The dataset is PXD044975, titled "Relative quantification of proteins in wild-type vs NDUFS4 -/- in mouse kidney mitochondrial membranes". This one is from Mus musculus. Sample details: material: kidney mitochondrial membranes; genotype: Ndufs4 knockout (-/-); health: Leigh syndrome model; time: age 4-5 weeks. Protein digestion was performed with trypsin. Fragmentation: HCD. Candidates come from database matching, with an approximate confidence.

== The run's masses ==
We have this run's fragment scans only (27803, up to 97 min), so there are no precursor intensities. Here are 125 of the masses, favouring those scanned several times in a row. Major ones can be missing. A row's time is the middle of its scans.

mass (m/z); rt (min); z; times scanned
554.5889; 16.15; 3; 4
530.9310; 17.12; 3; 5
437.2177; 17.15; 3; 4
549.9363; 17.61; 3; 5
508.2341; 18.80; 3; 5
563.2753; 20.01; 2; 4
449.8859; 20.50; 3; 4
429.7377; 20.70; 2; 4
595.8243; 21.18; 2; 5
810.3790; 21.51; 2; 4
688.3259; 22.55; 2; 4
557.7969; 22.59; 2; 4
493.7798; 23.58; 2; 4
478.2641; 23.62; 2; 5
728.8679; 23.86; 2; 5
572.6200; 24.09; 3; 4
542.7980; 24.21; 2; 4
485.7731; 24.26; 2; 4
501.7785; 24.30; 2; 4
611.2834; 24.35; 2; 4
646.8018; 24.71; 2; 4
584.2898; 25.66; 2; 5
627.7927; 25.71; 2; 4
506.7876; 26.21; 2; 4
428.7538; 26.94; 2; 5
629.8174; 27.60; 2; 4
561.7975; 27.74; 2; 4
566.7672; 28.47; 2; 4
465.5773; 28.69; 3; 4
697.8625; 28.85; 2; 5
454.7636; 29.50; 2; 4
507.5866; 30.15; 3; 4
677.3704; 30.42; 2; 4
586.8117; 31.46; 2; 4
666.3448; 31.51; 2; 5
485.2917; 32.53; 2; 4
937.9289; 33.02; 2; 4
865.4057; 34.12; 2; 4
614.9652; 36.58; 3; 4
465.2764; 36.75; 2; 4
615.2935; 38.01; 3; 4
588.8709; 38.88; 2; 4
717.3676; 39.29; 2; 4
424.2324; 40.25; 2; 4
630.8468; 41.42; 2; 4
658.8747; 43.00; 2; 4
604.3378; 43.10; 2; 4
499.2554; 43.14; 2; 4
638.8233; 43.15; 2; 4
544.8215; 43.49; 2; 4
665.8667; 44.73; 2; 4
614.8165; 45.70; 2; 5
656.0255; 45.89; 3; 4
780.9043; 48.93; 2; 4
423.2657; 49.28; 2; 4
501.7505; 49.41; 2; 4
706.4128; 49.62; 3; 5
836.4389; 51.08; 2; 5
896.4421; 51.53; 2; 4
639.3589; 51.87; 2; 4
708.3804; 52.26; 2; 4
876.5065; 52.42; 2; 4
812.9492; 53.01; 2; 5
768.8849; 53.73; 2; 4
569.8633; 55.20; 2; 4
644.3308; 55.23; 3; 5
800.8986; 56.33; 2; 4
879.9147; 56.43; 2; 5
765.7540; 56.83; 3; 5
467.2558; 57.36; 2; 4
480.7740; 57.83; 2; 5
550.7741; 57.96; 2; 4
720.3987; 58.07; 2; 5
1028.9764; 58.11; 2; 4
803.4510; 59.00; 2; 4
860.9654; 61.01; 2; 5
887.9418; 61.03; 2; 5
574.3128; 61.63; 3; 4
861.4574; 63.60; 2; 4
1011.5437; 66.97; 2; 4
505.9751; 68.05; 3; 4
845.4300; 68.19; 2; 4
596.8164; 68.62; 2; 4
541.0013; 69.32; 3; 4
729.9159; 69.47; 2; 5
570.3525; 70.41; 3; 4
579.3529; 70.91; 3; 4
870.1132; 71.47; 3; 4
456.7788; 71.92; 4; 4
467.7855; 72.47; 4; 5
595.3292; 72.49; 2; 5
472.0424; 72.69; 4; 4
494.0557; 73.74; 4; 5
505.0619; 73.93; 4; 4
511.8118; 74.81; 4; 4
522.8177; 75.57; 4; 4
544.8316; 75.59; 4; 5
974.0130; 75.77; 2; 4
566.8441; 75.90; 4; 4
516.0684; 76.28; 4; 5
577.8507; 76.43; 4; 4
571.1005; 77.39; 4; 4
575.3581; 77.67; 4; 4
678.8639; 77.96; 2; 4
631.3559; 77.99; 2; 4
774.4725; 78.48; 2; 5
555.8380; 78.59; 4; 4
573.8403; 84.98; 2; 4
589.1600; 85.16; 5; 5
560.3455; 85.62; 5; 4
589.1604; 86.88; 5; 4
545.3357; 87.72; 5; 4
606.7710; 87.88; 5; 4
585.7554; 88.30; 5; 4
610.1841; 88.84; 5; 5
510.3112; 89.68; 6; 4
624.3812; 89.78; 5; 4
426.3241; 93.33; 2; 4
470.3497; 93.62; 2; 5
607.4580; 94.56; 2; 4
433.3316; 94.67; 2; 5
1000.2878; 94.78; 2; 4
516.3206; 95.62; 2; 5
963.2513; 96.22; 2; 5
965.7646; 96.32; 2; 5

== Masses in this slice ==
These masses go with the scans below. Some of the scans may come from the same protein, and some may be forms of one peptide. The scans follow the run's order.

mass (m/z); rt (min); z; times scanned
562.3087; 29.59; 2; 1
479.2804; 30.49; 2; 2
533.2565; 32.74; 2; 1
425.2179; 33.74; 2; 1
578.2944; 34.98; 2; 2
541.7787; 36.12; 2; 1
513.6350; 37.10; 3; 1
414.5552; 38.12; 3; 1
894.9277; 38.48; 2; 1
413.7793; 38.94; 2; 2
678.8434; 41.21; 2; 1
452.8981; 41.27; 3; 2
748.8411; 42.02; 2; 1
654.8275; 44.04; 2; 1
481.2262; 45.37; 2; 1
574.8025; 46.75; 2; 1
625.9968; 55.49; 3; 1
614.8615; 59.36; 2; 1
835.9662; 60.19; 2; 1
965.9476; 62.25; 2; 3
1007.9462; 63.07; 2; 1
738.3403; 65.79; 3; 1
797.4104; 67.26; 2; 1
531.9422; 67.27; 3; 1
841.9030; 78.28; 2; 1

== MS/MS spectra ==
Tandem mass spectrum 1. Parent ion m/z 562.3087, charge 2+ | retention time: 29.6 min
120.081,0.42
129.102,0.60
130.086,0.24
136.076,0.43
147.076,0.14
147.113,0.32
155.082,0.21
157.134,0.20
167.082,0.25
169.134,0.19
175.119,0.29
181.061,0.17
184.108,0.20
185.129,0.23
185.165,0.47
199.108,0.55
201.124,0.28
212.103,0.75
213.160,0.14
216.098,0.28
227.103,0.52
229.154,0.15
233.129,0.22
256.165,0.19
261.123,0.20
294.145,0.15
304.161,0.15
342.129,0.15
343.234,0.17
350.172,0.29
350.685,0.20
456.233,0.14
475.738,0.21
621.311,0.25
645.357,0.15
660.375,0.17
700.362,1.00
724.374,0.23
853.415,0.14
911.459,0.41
First choice: VLPNPGLEER
Confidence in the match: likely
Source protein: Sodium-dependent neutral amino acid transporter B(0)AT1 (Slc6a19, Q9D687), if the peptide is right
Assignments: 700.362 y6, 185.165 a2, 911.459 y8, 175.119 y1, 350.685 y6^2, 304.161 y2, 213.160 b2, 456.233 y8^2

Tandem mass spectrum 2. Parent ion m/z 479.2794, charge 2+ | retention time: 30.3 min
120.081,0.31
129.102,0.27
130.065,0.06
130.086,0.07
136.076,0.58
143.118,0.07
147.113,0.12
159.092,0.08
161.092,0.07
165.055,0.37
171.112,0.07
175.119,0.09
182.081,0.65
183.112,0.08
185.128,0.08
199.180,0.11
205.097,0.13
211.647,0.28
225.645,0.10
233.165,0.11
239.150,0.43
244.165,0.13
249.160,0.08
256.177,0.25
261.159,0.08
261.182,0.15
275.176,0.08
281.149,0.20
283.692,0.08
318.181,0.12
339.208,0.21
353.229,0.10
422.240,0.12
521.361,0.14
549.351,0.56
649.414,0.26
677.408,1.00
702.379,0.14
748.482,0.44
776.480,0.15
First choice: no reliable match

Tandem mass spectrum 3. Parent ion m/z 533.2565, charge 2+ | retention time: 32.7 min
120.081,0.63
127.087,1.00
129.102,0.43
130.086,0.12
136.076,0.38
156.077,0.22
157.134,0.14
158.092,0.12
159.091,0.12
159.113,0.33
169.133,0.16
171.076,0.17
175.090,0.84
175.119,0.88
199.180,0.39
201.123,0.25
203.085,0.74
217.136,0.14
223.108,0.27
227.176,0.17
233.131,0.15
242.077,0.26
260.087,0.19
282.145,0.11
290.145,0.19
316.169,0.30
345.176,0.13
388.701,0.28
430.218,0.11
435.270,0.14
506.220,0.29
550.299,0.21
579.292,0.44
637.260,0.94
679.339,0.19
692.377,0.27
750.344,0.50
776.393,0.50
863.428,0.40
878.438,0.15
First choice: AMLIMSEDR
Confidence in the match: near certain
Source protein: Trifunctional enzyme subunit beta, mitochondrial (Hadhb, Q99JY0)
Assignments: 637.260 y5, 175.119 y1, 175.090 a2, 203.085 b2, 750.344 y6, 863.428 y7, 316.169 b3, 506.220 y4, 290.145 y2, 158.092 y1-NH3

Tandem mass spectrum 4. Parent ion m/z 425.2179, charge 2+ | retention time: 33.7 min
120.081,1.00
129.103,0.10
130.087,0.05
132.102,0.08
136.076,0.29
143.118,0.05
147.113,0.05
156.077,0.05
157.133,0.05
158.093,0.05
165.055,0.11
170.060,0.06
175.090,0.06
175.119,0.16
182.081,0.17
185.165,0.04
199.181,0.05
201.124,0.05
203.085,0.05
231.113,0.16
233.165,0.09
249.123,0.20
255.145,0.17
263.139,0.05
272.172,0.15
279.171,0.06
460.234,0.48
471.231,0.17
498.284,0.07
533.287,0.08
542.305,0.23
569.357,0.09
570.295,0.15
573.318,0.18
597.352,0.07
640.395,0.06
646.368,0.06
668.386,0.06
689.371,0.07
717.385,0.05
First choice: EFIGMPR
Confidence in the match: very likely
Source protein: Glutamate carboxypeptidase 2 (Folh1, O35409)
Assignments: 120.081 immonium F, 460.234 y4, 249.123 a2, 573.318 y5, 255.145 y2-NH3, 175.119 y1, 272.172 y2, 158.093 y1-NH3

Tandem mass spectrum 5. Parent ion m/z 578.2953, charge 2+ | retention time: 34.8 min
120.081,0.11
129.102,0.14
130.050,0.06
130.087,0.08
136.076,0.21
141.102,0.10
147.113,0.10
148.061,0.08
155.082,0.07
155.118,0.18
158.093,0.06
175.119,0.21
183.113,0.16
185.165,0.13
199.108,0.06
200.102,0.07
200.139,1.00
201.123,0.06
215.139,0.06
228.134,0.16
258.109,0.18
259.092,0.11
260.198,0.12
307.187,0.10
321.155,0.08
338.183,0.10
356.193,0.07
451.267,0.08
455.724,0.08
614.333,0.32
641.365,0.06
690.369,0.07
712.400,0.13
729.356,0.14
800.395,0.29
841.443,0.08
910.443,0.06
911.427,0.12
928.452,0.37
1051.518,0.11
First choice: NIQADYLYR
Confidence in the match: near certain
Source protein: NADH dehydrogenase [ubiquinone] iron-sulfur protein 8, mitochondrial (Ndufs8, Q8K3J1)
Assignments: 200.139 a2, 928.452 y7, 614.333 y4, 800.395 y6, 136.076 immonium Y, 175.119 y1, 228.134 b2, 729.356 y5, 911.427 y7-NH3, 338.183 y2, 321.155 y2-NH3, 451.267 y3, 455.724 y7-H2O^2, 356.193 b3, 200.102 int(QA), 910.443 y7-H2O, 158.093 y1-NH3

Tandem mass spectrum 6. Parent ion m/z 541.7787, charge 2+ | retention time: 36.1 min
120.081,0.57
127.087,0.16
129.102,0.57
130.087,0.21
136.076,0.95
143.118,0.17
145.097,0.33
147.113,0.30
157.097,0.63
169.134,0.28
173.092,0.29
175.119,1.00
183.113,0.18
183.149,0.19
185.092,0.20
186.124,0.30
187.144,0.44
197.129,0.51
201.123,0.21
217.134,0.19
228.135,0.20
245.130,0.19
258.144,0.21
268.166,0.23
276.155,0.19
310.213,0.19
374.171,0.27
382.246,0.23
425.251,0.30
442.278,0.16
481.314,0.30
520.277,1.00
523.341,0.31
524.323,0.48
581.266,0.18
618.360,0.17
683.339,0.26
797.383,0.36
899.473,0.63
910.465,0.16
First choice: ATINYPFEK
Confidence in the match: near certain
Source protein: NADH dehydrogenase [ubiquinone] iron-sulfur protein 8, mitochondrial (Ndufs8, Q8K3J1)
Assignments: 520.277 y4, 136.076 immonium Y, 120.081 immonium F, 129.102 y1-H2O, 797.383 y6, 145.097 a2, 147.113 y1, 173.092 b2, 374.171 int(PFE), 683.339 y5, 268.166 b3-H2O, 130.087 y1-NH3, 258.144 y2-H2O, 276.155 y2, 910.465 y7

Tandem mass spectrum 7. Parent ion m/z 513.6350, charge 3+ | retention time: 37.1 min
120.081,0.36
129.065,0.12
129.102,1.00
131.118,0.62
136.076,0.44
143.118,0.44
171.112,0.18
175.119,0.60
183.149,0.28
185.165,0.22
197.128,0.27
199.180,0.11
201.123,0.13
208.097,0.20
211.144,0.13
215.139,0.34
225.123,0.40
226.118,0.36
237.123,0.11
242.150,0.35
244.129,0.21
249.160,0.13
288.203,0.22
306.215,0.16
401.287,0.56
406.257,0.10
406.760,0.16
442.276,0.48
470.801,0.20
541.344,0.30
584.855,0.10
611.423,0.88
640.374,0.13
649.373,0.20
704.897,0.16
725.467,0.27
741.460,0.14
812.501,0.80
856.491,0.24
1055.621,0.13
First choice: LQELDKSNPILLR
Confidence in the match: near certain
Source protein: Glutamate carboxypeptidase 2 (Folh1, O35409)
Assignments: 611.423 y5, 812.501 y7, 175.119 y1, 401.287 y3, 225.123 b2-NH3, 242.150 b2, 183.149 int(PI-CO), 725.467 y6, 288.203 y2, 244.129 int(DK), 649.373 y11^2, 470.801 y8^2, 306.215 y5^2, 704.897 y12-NH3^2, 211.144 int(PI), 640.374 y11-H2O^2, 1055.621 y9, 584.855 y10^2
Probably co-isolated: AVDSLVPIGR/2 at m/z 513.80, with 171.112 b2, 442.276 y4, 541.344 y5, 741.460 y7, 856.491 y8

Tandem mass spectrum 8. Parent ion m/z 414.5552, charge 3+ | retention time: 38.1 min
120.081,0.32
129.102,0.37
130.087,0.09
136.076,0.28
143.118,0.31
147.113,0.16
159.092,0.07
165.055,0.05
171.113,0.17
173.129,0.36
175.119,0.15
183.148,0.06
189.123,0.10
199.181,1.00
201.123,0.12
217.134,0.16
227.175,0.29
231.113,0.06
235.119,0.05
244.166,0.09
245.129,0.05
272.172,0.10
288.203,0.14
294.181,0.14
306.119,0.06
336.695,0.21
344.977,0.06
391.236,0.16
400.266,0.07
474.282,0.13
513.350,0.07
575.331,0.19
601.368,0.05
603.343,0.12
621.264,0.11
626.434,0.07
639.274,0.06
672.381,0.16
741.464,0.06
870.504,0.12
First choice: EGHLSDIVPFK
Confidence in the match: very likely
Source protein: Trifunctional enzyme subunit beta, mitochondrial (Hadhb, Q99JY0)
Assignments: 129.102 y1-H2O, 120.081 immonium F, 391.236 y3, 147.113 y1, 294.181 y2, 621.264 b6-H2O, 130.087 y1-NH3, 639.274 b6, 306.119 b3-H2O

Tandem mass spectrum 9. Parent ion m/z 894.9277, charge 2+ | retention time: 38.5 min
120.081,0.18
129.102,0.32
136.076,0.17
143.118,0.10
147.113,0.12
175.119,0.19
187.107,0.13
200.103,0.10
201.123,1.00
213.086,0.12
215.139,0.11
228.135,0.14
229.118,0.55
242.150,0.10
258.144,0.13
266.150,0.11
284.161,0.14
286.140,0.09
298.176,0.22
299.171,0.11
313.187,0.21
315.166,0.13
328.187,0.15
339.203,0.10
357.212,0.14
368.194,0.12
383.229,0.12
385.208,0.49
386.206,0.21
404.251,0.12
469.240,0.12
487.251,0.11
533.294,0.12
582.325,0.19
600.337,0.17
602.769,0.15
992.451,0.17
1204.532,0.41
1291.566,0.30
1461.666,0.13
First choice: DIVGLSPDSQEDESGIK
Confidence in the match: near certain
Source protein: Acyl-protein thioesterase 1 (Lypla1, P97823)
Assignments: 201.123 a2, 229.118 b2, 385.208 b4, 1204.532 y11, 129.102 y1-H2O, 1291.566 y12, 298.176 int(LSP), 992.451 y9, 602.769 y11^2, 328.187 b3, 357.212 a4, 1461.666 y14, 258.144 int(GLS), 147.113 y1, 533.294 y5, 213.086 int(PD), 404.251 y4

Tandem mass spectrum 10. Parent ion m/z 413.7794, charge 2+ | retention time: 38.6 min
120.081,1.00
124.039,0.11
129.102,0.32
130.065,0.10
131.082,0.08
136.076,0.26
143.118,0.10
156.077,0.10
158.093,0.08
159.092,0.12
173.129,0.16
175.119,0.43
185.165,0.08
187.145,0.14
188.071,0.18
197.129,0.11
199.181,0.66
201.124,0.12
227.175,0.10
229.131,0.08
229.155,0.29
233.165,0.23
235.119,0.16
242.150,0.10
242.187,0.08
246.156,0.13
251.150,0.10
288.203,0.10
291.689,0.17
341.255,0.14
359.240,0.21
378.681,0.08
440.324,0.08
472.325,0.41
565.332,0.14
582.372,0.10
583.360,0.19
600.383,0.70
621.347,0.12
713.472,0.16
First choice: LLQLLAR
Confidence in the match: near certain
Source protein: Small ribosomal subunit protein mS34 (Mrps34, Q9JIK9)
Assignments: 600.383 y5, 199.181 a2, 175.119 y1, 472.325 y4, 359.240 y3, 583.360 y5-NH3, 713.472 y6, 246.156 y2, 227.175 b2, 158.093 y1-NH3, 229.131 y2-NH3

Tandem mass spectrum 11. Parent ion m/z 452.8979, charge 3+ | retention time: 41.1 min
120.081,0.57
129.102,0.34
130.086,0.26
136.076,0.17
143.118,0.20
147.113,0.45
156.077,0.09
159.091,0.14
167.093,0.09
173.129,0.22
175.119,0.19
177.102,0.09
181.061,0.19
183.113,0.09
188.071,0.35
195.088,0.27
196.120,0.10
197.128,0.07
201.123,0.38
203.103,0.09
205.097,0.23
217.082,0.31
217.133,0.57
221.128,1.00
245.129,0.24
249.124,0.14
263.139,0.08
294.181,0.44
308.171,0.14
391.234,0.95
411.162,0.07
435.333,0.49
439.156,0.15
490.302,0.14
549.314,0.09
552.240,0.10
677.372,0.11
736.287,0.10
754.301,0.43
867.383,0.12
Compared with scan 8, this peptide measures about 115.03 Da heavier. Recurring here: scan 8's y1, y2 and y3. Moved by the same mass: scan 8's b6 to 754.301 (b7 here).
First choice: DEGHLSDIVPFK
Confidence in the match: near certain
Source protein: Trifunctional enzyme subunit beta, mitochondrial (Hadhb, Q99JY0)
Assignments: 391.234 y3, 120.081 immonium F, 217.133 int(PF-CO), 147.113 y1, 294.181 y2, 754.301 b7, 201.123 int(LS), 129.102 y1-H2O, 217.082 a2, 195.088 int(GH), 130.086 y1-NH3, 245.129 int(PF), 173.129 int(LS-CO), 439.156 b4, 308.171 int(GHL), 490.302 y4, 867.383 b8, 736.287 b7-H2O, 552.240 b5, 196.120 y3^2, 167.093 int(GH-CO), 183.113 int(LS-H2O), 197.128 int(VP), 411.162 a4

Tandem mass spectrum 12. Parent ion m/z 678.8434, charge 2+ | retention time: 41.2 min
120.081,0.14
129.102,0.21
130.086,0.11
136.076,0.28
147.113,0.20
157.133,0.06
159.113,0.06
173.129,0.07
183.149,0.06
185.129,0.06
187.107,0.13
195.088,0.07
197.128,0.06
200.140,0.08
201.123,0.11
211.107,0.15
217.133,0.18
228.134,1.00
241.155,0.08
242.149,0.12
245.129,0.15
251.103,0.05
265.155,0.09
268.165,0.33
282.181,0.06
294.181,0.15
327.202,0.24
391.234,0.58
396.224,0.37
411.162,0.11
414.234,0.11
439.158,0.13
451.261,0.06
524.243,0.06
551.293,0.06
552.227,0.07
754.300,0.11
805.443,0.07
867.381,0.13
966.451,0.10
Same neutral mass as scan 11, in a different charge state and at about the same time. The peaks in common include that scan's b4, b7, b8, y1, y2 and y3.
First choice: DEGHLSDIVPFK
Confidence in the match: near certain
Source protein: Trifunctional enzyme subunit beta, mitochondrial (Hadhb, Q99JY0)
Assignments: 391.234 y3, 129.102 y1-H2O, 147.113 y1, 294.181 y2, 120.081 immonium F, 439.158 b4, 867.381 b8, 130.086 y1-NH3, 411.162 a4, 754.300 b7, 966.451 b9, 805.443 y7

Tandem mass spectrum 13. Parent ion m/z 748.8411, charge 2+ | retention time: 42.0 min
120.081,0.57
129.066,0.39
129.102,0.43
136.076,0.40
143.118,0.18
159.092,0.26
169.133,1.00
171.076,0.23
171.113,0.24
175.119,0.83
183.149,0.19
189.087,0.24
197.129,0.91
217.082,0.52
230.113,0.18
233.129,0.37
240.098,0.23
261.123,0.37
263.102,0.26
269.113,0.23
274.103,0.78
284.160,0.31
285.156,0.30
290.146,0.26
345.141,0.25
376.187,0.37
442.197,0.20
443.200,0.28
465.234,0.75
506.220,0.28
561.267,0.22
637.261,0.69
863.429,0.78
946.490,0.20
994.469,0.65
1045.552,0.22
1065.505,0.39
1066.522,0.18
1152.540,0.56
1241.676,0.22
Compared with scan 3, the neutral mass is about 431.17 Da heavier. The peaks in common include scan 3's y1, y2, y4, y5 and y7.
First choice: TDGASAMLIMSEDR
Confidence in the match: near certain
Source protein: Trifunctional enzyme subunit beta, mitochondrial (Hadhb, Q99JY0)
Assignments: 175.119 y1, 863.429 y7, 274.103 b3, 637.261 y5, 994.469 y8, 1152.540 y10, 217.082 b2, 1065.505 y9, 506.220 y4, 290.146 y2, 345.141 b4, 189.087 a2, 230.113 int(ASA)

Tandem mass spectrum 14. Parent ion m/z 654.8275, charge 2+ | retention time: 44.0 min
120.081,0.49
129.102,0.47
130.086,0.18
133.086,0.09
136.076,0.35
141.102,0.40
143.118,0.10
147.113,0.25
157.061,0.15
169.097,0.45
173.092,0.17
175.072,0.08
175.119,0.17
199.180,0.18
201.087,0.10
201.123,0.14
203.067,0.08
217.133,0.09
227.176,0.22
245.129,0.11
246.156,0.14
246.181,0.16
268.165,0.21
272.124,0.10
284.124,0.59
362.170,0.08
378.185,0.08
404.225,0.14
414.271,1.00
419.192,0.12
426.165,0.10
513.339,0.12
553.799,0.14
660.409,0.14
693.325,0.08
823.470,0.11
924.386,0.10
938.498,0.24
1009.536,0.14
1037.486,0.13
First choice: SDPADYFVPAVK
Confidence in the match: near certain
Source protein: Glutamate carboxypeptidase 2 (Folh1, O35409)
Assignments: 414.271 y4, 284.124 int(DPA), 120.081 immonium F, 129.102 y1-H2O, 169.097 int(PA), 141.102 int(PA-CO), 136.076 immonium Y, 147.113 y1, 938.498 y8, 268.165 int(VPA), 130.086 y1-NH3, 246.181 y2, 1009.536 y9, 660.409 y6, 553.799 y10^2, 513.339 y5, 823.470 y7, 426.165 int(DYF), 272.124 a3, 693.325 int(PADYFV), 175.072 a2, 203.067 b2

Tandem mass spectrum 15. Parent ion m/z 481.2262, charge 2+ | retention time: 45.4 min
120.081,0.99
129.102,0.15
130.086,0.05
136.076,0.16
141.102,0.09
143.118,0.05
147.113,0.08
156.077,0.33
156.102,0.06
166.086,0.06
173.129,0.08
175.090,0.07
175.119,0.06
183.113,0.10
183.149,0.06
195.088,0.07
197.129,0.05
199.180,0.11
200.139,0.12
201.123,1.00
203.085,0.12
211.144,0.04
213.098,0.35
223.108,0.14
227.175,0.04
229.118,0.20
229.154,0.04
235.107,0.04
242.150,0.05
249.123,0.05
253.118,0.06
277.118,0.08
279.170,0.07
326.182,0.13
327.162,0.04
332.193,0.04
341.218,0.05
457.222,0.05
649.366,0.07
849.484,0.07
First choice: DIEFMIGH
Confidence in the match: near certain
Source protein: Sodium-dependent neutral amino acid transporter B(0)AT1 (Slc6a19, Q9D687)
Assignments: 201.123 a2, 120.081 immonium F, 213.098 y2, 156.077 y1, 229.118 b2, 326.182 y3, 277.118 int(EF), 195.088 y2-H2O, 249.123 int(EF-CO), 457.222 y4

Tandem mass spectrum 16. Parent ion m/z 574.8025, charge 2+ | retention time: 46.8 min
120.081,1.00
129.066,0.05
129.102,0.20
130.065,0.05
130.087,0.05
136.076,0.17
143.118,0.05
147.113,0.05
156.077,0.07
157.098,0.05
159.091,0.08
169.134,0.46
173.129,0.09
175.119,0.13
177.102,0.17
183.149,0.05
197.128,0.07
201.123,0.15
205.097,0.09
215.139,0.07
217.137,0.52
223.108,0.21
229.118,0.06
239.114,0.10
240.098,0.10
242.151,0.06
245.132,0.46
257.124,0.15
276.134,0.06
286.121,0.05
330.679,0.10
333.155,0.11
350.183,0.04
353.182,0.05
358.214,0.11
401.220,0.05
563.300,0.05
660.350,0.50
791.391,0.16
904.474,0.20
First choice: LMIMPGMISR
Confidence in the match: near certain
Source protein: Sodium/mannose cotransporter SLC5A10 (Slc5a10, Q5SWY8)
Assignments: 217.137 a2, 660.350 y6, 245.132 b2, 904.474 y8, 791.391 y7, 175.119 y1, 358.214 b3, 330.679 y6^2, 286.121 int(MPG), 563.300 y5

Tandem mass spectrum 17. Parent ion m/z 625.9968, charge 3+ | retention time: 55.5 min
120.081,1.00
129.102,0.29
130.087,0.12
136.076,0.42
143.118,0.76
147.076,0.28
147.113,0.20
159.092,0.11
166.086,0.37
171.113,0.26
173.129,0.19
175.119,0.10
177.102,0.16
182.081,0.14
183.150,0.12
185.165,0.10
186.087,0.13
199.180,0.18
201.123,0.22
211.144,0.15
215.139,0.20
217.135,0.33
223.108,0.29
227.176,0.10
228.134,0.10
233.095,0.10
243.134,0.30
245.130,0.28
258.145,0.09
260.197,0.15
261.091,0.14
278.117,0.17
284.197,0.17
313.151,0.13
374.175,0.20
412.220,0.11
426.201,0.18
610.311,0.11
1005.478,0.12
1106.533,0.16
First choice: GIIEMLLTSDNKDGLEK
Confidence in the match: very likely
Source protein: Beta-galactosidase-1-like protein 2 (Glb1l2, Q3UPY5)
Assignments: 143.118 a2, 129.102 y1-H2O, 171.113 b2, 374.175 int(IEM), 147.113 y1, 284.197 b3, 1106.533 y10, 130.087 y1-NH3, 1005.478 y9, 610.311 y11^2, 258.145 y2-H2O

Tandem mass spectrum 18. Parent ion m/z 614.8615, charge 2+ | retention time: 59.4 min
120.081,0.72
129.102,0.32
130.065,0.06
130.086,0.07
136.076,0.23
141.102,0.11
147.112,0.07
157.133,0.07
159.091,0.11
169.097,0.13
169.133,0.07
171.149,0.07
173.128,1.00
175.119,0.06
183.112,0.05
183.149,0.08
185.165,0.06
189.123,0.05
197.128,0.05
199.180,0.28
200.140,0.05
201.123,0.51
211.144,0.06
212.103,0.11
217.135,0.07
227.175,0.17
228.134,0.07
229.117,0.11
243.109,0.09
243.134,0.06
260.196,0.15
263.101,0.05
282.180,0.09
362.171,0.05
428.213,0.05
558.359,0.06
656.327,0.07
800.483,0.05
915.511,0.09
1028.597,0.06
First choice: SLLDLEANIKL
Confidence in the match: near certain
Source protein: 2-Hydroxyacid oxidase 2 (Hao2, Q9NYQ2)
Assignments: 173.128 a2, 201.123 b2, 260.196 y2, 915.511 y8, 558.359 y5, 1028.597 y9, 183.112 b2-H2O, 800.483 y7, 428.213 int(LEAN)

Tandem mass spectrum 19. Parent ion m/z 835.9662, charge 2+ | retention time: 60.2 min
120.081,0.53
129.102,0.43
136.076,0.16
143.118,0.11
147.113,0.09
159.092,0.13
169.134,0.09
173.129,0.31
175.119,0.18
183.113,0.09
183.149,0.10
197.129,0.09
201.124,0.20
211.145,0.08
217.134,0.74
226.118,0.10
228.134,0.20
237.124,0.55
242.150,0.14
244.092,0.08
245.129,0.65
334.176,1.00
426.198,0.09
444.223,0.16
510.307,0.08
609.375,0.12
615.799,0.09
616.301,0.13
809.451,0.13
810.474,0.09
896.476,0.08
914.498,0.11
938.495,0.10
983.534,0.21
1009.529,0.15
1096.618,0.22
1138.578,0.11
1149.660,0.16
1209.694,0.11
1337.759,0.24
First choice: KGPNIVGPYGILQPFA
Confidence in the match: very likely
Source protein: NADH-ubiquinone oxidoreductase chain 1 (Mtnd1, P03888)
Assignments: 334.176 y3, 237.124 y2, 120.081 immonium F, 1337.759 b13, 1096.618 b11, 983.534 b10, 136.076 immonium Y, 444.223 y4-H2O, 609.375 b6, 1209.694 b12, 510.307 b5

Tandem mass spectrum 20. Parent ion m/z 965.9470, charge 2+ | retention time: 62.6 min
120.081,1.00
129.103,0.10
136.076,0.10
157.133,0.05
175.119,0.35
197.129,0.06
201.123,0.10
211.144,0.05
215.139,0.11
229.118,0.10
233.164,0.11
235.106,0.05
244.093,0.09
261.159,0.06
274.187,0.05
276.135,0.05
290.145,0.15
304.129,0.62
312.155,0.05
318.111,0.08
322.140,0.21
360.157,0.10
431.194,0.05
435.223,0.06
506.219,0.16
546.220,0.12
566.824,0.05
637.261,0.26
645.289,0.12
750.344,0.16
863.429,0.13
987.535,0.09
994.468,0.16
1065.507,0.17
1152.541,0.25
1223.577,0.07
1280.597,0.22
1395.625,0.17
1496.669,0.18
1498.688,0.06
Against scan 13, this peptide measures about 434.21 Da heavier. The peaks in common include scan 13's y1, y2, y4, y5, y7, y8, y9 and y10.
First choice: SSFLTDGASAMLIMSEDR
Confidence in the match: near certain
Source protein: Trifunctional enzyme subunit beta, mitochondrial (Hadhb, Q99JY0)
Assignments: 120.081 immonium F, 304.129 b3-H2O, 175.119 y1, 637.261 y5, 1152.541 y10, 1280.597 y12, 322.140 b3, 1496.669 y14, 1065.507 y9, 1395.625 y13, 750.344 y6, 994.468 y8, 506.219 y4, 290.145 y2, 863.429 y7, 233.164 int(FL-CO), 215.139 int(LT), 244.093 int(DGA), 1223.577 y11, 261.159 int(FL), 197.129 int(LT-H2O), 435.223 b4, 235.106 int(SF)

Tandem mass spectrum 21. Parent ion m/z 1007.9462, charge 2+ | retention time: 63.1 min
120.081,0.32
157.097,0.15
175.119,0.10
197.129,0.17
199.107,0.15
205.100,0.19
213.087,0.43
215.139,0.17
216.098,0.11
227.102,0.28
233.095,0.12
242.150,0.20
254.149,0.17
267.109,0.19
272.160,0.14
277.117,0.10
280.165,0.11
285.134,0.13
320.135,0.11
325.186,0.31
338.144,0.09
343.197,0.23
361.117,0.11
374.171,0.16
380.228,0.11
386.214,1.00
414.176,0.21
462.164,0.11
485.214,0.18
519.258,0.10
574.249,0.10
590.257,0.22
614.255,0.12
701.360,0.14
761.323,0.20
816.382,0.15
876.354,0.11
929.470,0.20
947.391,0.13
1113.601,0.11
First choice: AGLTMNDIDAFEFHEAFS
Confidence in the match: toss-up
Source protein: Trifunctional enzyme subunit beta, mitochondrial (Hadhb, Q99JY0), if the peptide is right
Assignments: 120.081 immonium F, 325.186 b4-H2O, 343.197 b4, 590.257 y5, 242.150 b3, 816.382 b8

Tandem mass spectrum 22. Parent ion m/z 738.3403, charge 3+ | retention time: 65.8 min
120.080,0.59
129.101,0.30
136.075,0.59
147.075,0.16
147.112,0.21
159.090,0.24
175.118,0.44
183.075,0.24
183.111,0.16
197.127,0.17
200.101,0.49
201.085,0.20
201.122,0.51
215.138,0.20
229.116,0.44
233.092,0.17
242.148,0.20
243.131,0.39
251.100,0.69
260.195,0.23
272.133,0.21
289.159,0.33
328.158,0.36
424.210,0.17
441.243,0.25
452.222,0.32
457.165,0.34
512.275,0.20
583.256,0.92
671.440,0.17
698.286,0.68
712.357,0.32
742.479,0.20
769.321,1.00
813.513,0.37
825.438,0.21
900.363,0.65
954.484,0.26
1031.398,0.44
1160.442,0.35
First choice: AQQLAAELEVEMMADMYNR
Confidence in the match: near certain
Source protein: Mitochondrial import inner membrane translocase subunit Tim10 (Timm10, P62073)
Assignments: 769.321 y6, 583.256 y4, 698.286 y5, 900.363 y7, 136.075 immonium Y, 201.122 int(EV-CO), 200.101 b2, 175.118 y1, 229.116 int(EV), 1031.398 y8, 243.131 int(EL), 328.158 b3, 1160.442 y9, 289.159 y2, 712.357 b7, 452.222 y3, 954.484 b9, 441.243 b4, 183.075 b2-NH3, 825.438 b8, 272.133 y2-NH3, 201.085 int(AE), 215.138 int(EL-CO), 512.275 b5, 242.148 int(QL), 424.210 b4-NH3

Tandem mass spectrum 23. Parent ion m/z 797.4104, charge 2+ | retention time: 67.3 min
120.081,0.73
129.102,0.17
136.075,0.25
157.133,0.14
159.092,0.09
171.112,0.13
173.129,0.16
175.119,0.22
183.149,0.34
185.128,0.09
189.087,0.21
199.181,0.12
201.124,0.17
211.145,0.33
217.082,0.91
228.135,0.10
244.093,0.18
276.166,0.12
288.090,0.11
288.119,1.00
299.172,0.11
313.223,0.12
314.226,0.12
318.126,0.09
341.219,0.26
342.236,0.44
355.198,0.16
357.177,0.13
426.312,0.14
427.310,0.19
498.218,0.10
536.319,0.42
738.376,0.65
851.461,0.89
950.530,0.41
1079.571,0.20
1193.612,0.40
First choice: TDALNEVISDFITR
Confidence in the match: near certain
Source protein: Sterol 26-hydroxylase, mitochondrial (Cyp27a1, Q9DBG1)
Assignments: 288.119 b3, 217.082 b2, 851.461 y7, 120.081 immonium F, 738.376 y6, 536.319 y4, 950.530 y8, 1193.612 y10, 175.119 y1, 189.087 a2, 1079.571 y9, 244.093 int(NE), 201.124 int(IS), 173.129 int(IS-CO), 157.133 int(AL-CO), 357.177 int(LNE), 276.166 y2, 299.172 int(ALN), 228.135 int(LN), 498.218 b5-NH3, 185.128 int(AL)

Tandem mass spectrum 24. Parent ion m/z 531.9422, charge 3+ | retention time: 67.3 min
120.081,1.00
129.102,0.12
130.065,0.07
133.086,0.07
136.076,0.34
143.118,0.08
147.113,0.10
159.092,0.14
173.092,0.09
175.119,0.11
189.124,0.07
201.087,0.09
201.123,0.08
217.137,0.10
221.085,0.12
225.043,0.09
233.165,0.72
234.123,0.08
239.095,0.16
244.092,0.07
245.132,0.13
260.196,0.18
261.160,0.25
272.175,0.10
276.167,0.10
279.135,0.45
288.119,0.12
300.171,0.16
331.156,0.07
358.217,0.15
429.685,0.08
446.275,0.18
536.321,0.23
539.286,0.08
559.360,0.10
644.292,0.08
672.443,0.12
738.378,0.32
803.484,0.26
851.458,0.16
The same neutral mass as scan 23, in a different charge state and at about the same time. The peaks in common include scan 23's b3, y1, y2, y4, y6 and y7.
First choice: TDALNEVISDFITR
Confidence in the match: near certain
Source protein: Sterol 26-hydroxylase, mitochondrial (Cyp27a1, Q9DBG1)
Assignments: 120.081 immonium F, 738.378 y6, 536.321 y4, 851.458 y7, 288.119 b3, 175.119 y1, 276.167 y2, 644.292 b6

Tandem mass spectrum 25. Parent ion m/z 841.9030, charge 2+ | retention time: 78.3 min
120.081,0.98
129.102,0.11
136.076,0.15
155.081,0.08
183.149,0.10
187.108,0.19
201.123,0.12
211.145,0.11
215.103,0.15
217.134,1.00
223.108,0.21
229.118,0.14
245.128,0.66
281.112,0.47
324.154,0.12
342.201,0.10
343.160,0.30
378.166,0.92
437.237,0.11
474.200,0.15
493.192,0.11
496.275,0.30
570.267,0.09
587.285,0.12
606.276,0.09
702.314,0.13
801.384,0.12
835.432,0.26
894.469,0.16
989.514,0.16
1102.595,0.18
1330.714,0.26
First choice: DVQMLDVYDLIPFD
Confidence in the match: near certain
Source protein: Alpha-mannosidase 2 (Man2a1, P27046)
Assignments: 217.134 int(PF-CO), 120.081 immonium F, 378.166 y3, 245.128 int(PF), 281.112 y2, 343.160 b3, 187.108 a2, 215.103 b2, 136.076 immonium Y, 474.200 b4, 229.118 int(LD), 702.314 b6, 587.285 b5, 201.123 int(LD-CO), 801.384 b7, 493.192 int(DVYD), 211.145 int(IP), 342.201 int(DLI), 183.149 int(IP-CO)

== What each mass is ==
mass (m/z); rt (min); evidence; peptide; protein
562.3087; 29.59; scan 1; VLPNPGLEER (uncertain); Slc6a19, if the peptide is right
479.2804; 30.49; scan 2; unknown; -
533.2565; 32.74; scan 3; AMLIMSEDR; Hadhb
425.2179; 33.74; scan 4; EFIGMPR; Folh1
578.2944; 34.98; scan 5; NIQADYLYR; Ndufs8
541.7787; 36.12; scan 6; ATINYPFEK; Ndufs8
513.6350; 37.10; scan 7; LQELDKSNPILLR; Folh1
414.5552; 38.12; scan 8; EGHLSDIVPFK; Hadhb
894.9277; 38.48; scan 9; DIVGLSPDSQEDESGIK; Lypla1
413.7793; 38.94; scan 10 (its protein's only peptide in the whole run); LLQLLAR; Mrps34 (rests on one peptide)
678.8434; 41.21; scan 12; DEGHLSDIVPFK; Hadhb
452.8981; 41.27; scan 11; DEGHLSDIVPFK; Hadhb
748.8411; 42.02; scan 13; TDGASAMLIMSEDR; Hadhb
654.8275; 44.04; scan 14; SDPADYFVPAVK; Folh1
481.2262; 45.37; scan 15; DIEFMIGH; Slc6a19
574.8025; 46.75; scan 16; LMIMPGMISR; Slc5a10
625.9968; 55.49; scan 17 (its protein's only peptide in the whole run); GIIEMLLTSDNKDGLEK; Glb1l2 (rests on one peptide)
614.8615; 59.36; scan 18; SLLDLEANIKL; Hao2
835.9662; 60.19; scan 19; KGPNIVGPYGILQPFA; Mtnd1
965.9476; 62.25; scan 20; SSFLTDGASAMLIMSEDR; Hadhb
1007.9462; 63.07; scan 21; AGLTMNDIDAFEFHEAFS (uncertain); Hadhb, if the peptide is right
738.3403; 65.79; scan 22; AQQLAAELEVEMMADMYNR; Timm10
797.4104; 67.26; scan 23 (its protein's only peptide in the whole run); TDALNEVISDFITR; Cyp27a1 (rests on one peptide)
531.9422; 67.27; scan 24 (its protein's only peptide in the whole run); TDALNEVISDFITR; Cyp27a1 (rests on one peptide)
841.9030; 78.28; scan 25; DVQMLDVYDLIPFD; Man2a1

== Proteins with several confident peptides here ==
- Scans 3, 8, 11, 12, 13 and 20: 5 peptides of Trifunctional enzyme subunit beta, mitochondrial (Hadhb, Q99JY0). These scans cover residues 258-269 and 309-326 of its 475 residues. Scan 21 may belong here too.
- Scans 4, 7 and 14: 3 peptides of Glutamate carboxypeptidase 2 (Folh1, O35409). These scans cover residues 231-242, 507-513 and 652-664 of its 752 residues.
- Scans 5 and 6: 2 peptides of NADH dehydrogenase [ubiquinone] iron-sulfur protein 8, mitochondrial (Ndufs8, Q8K3J1). These scans cover residues 82-90 and 204-212 of its 212 residues.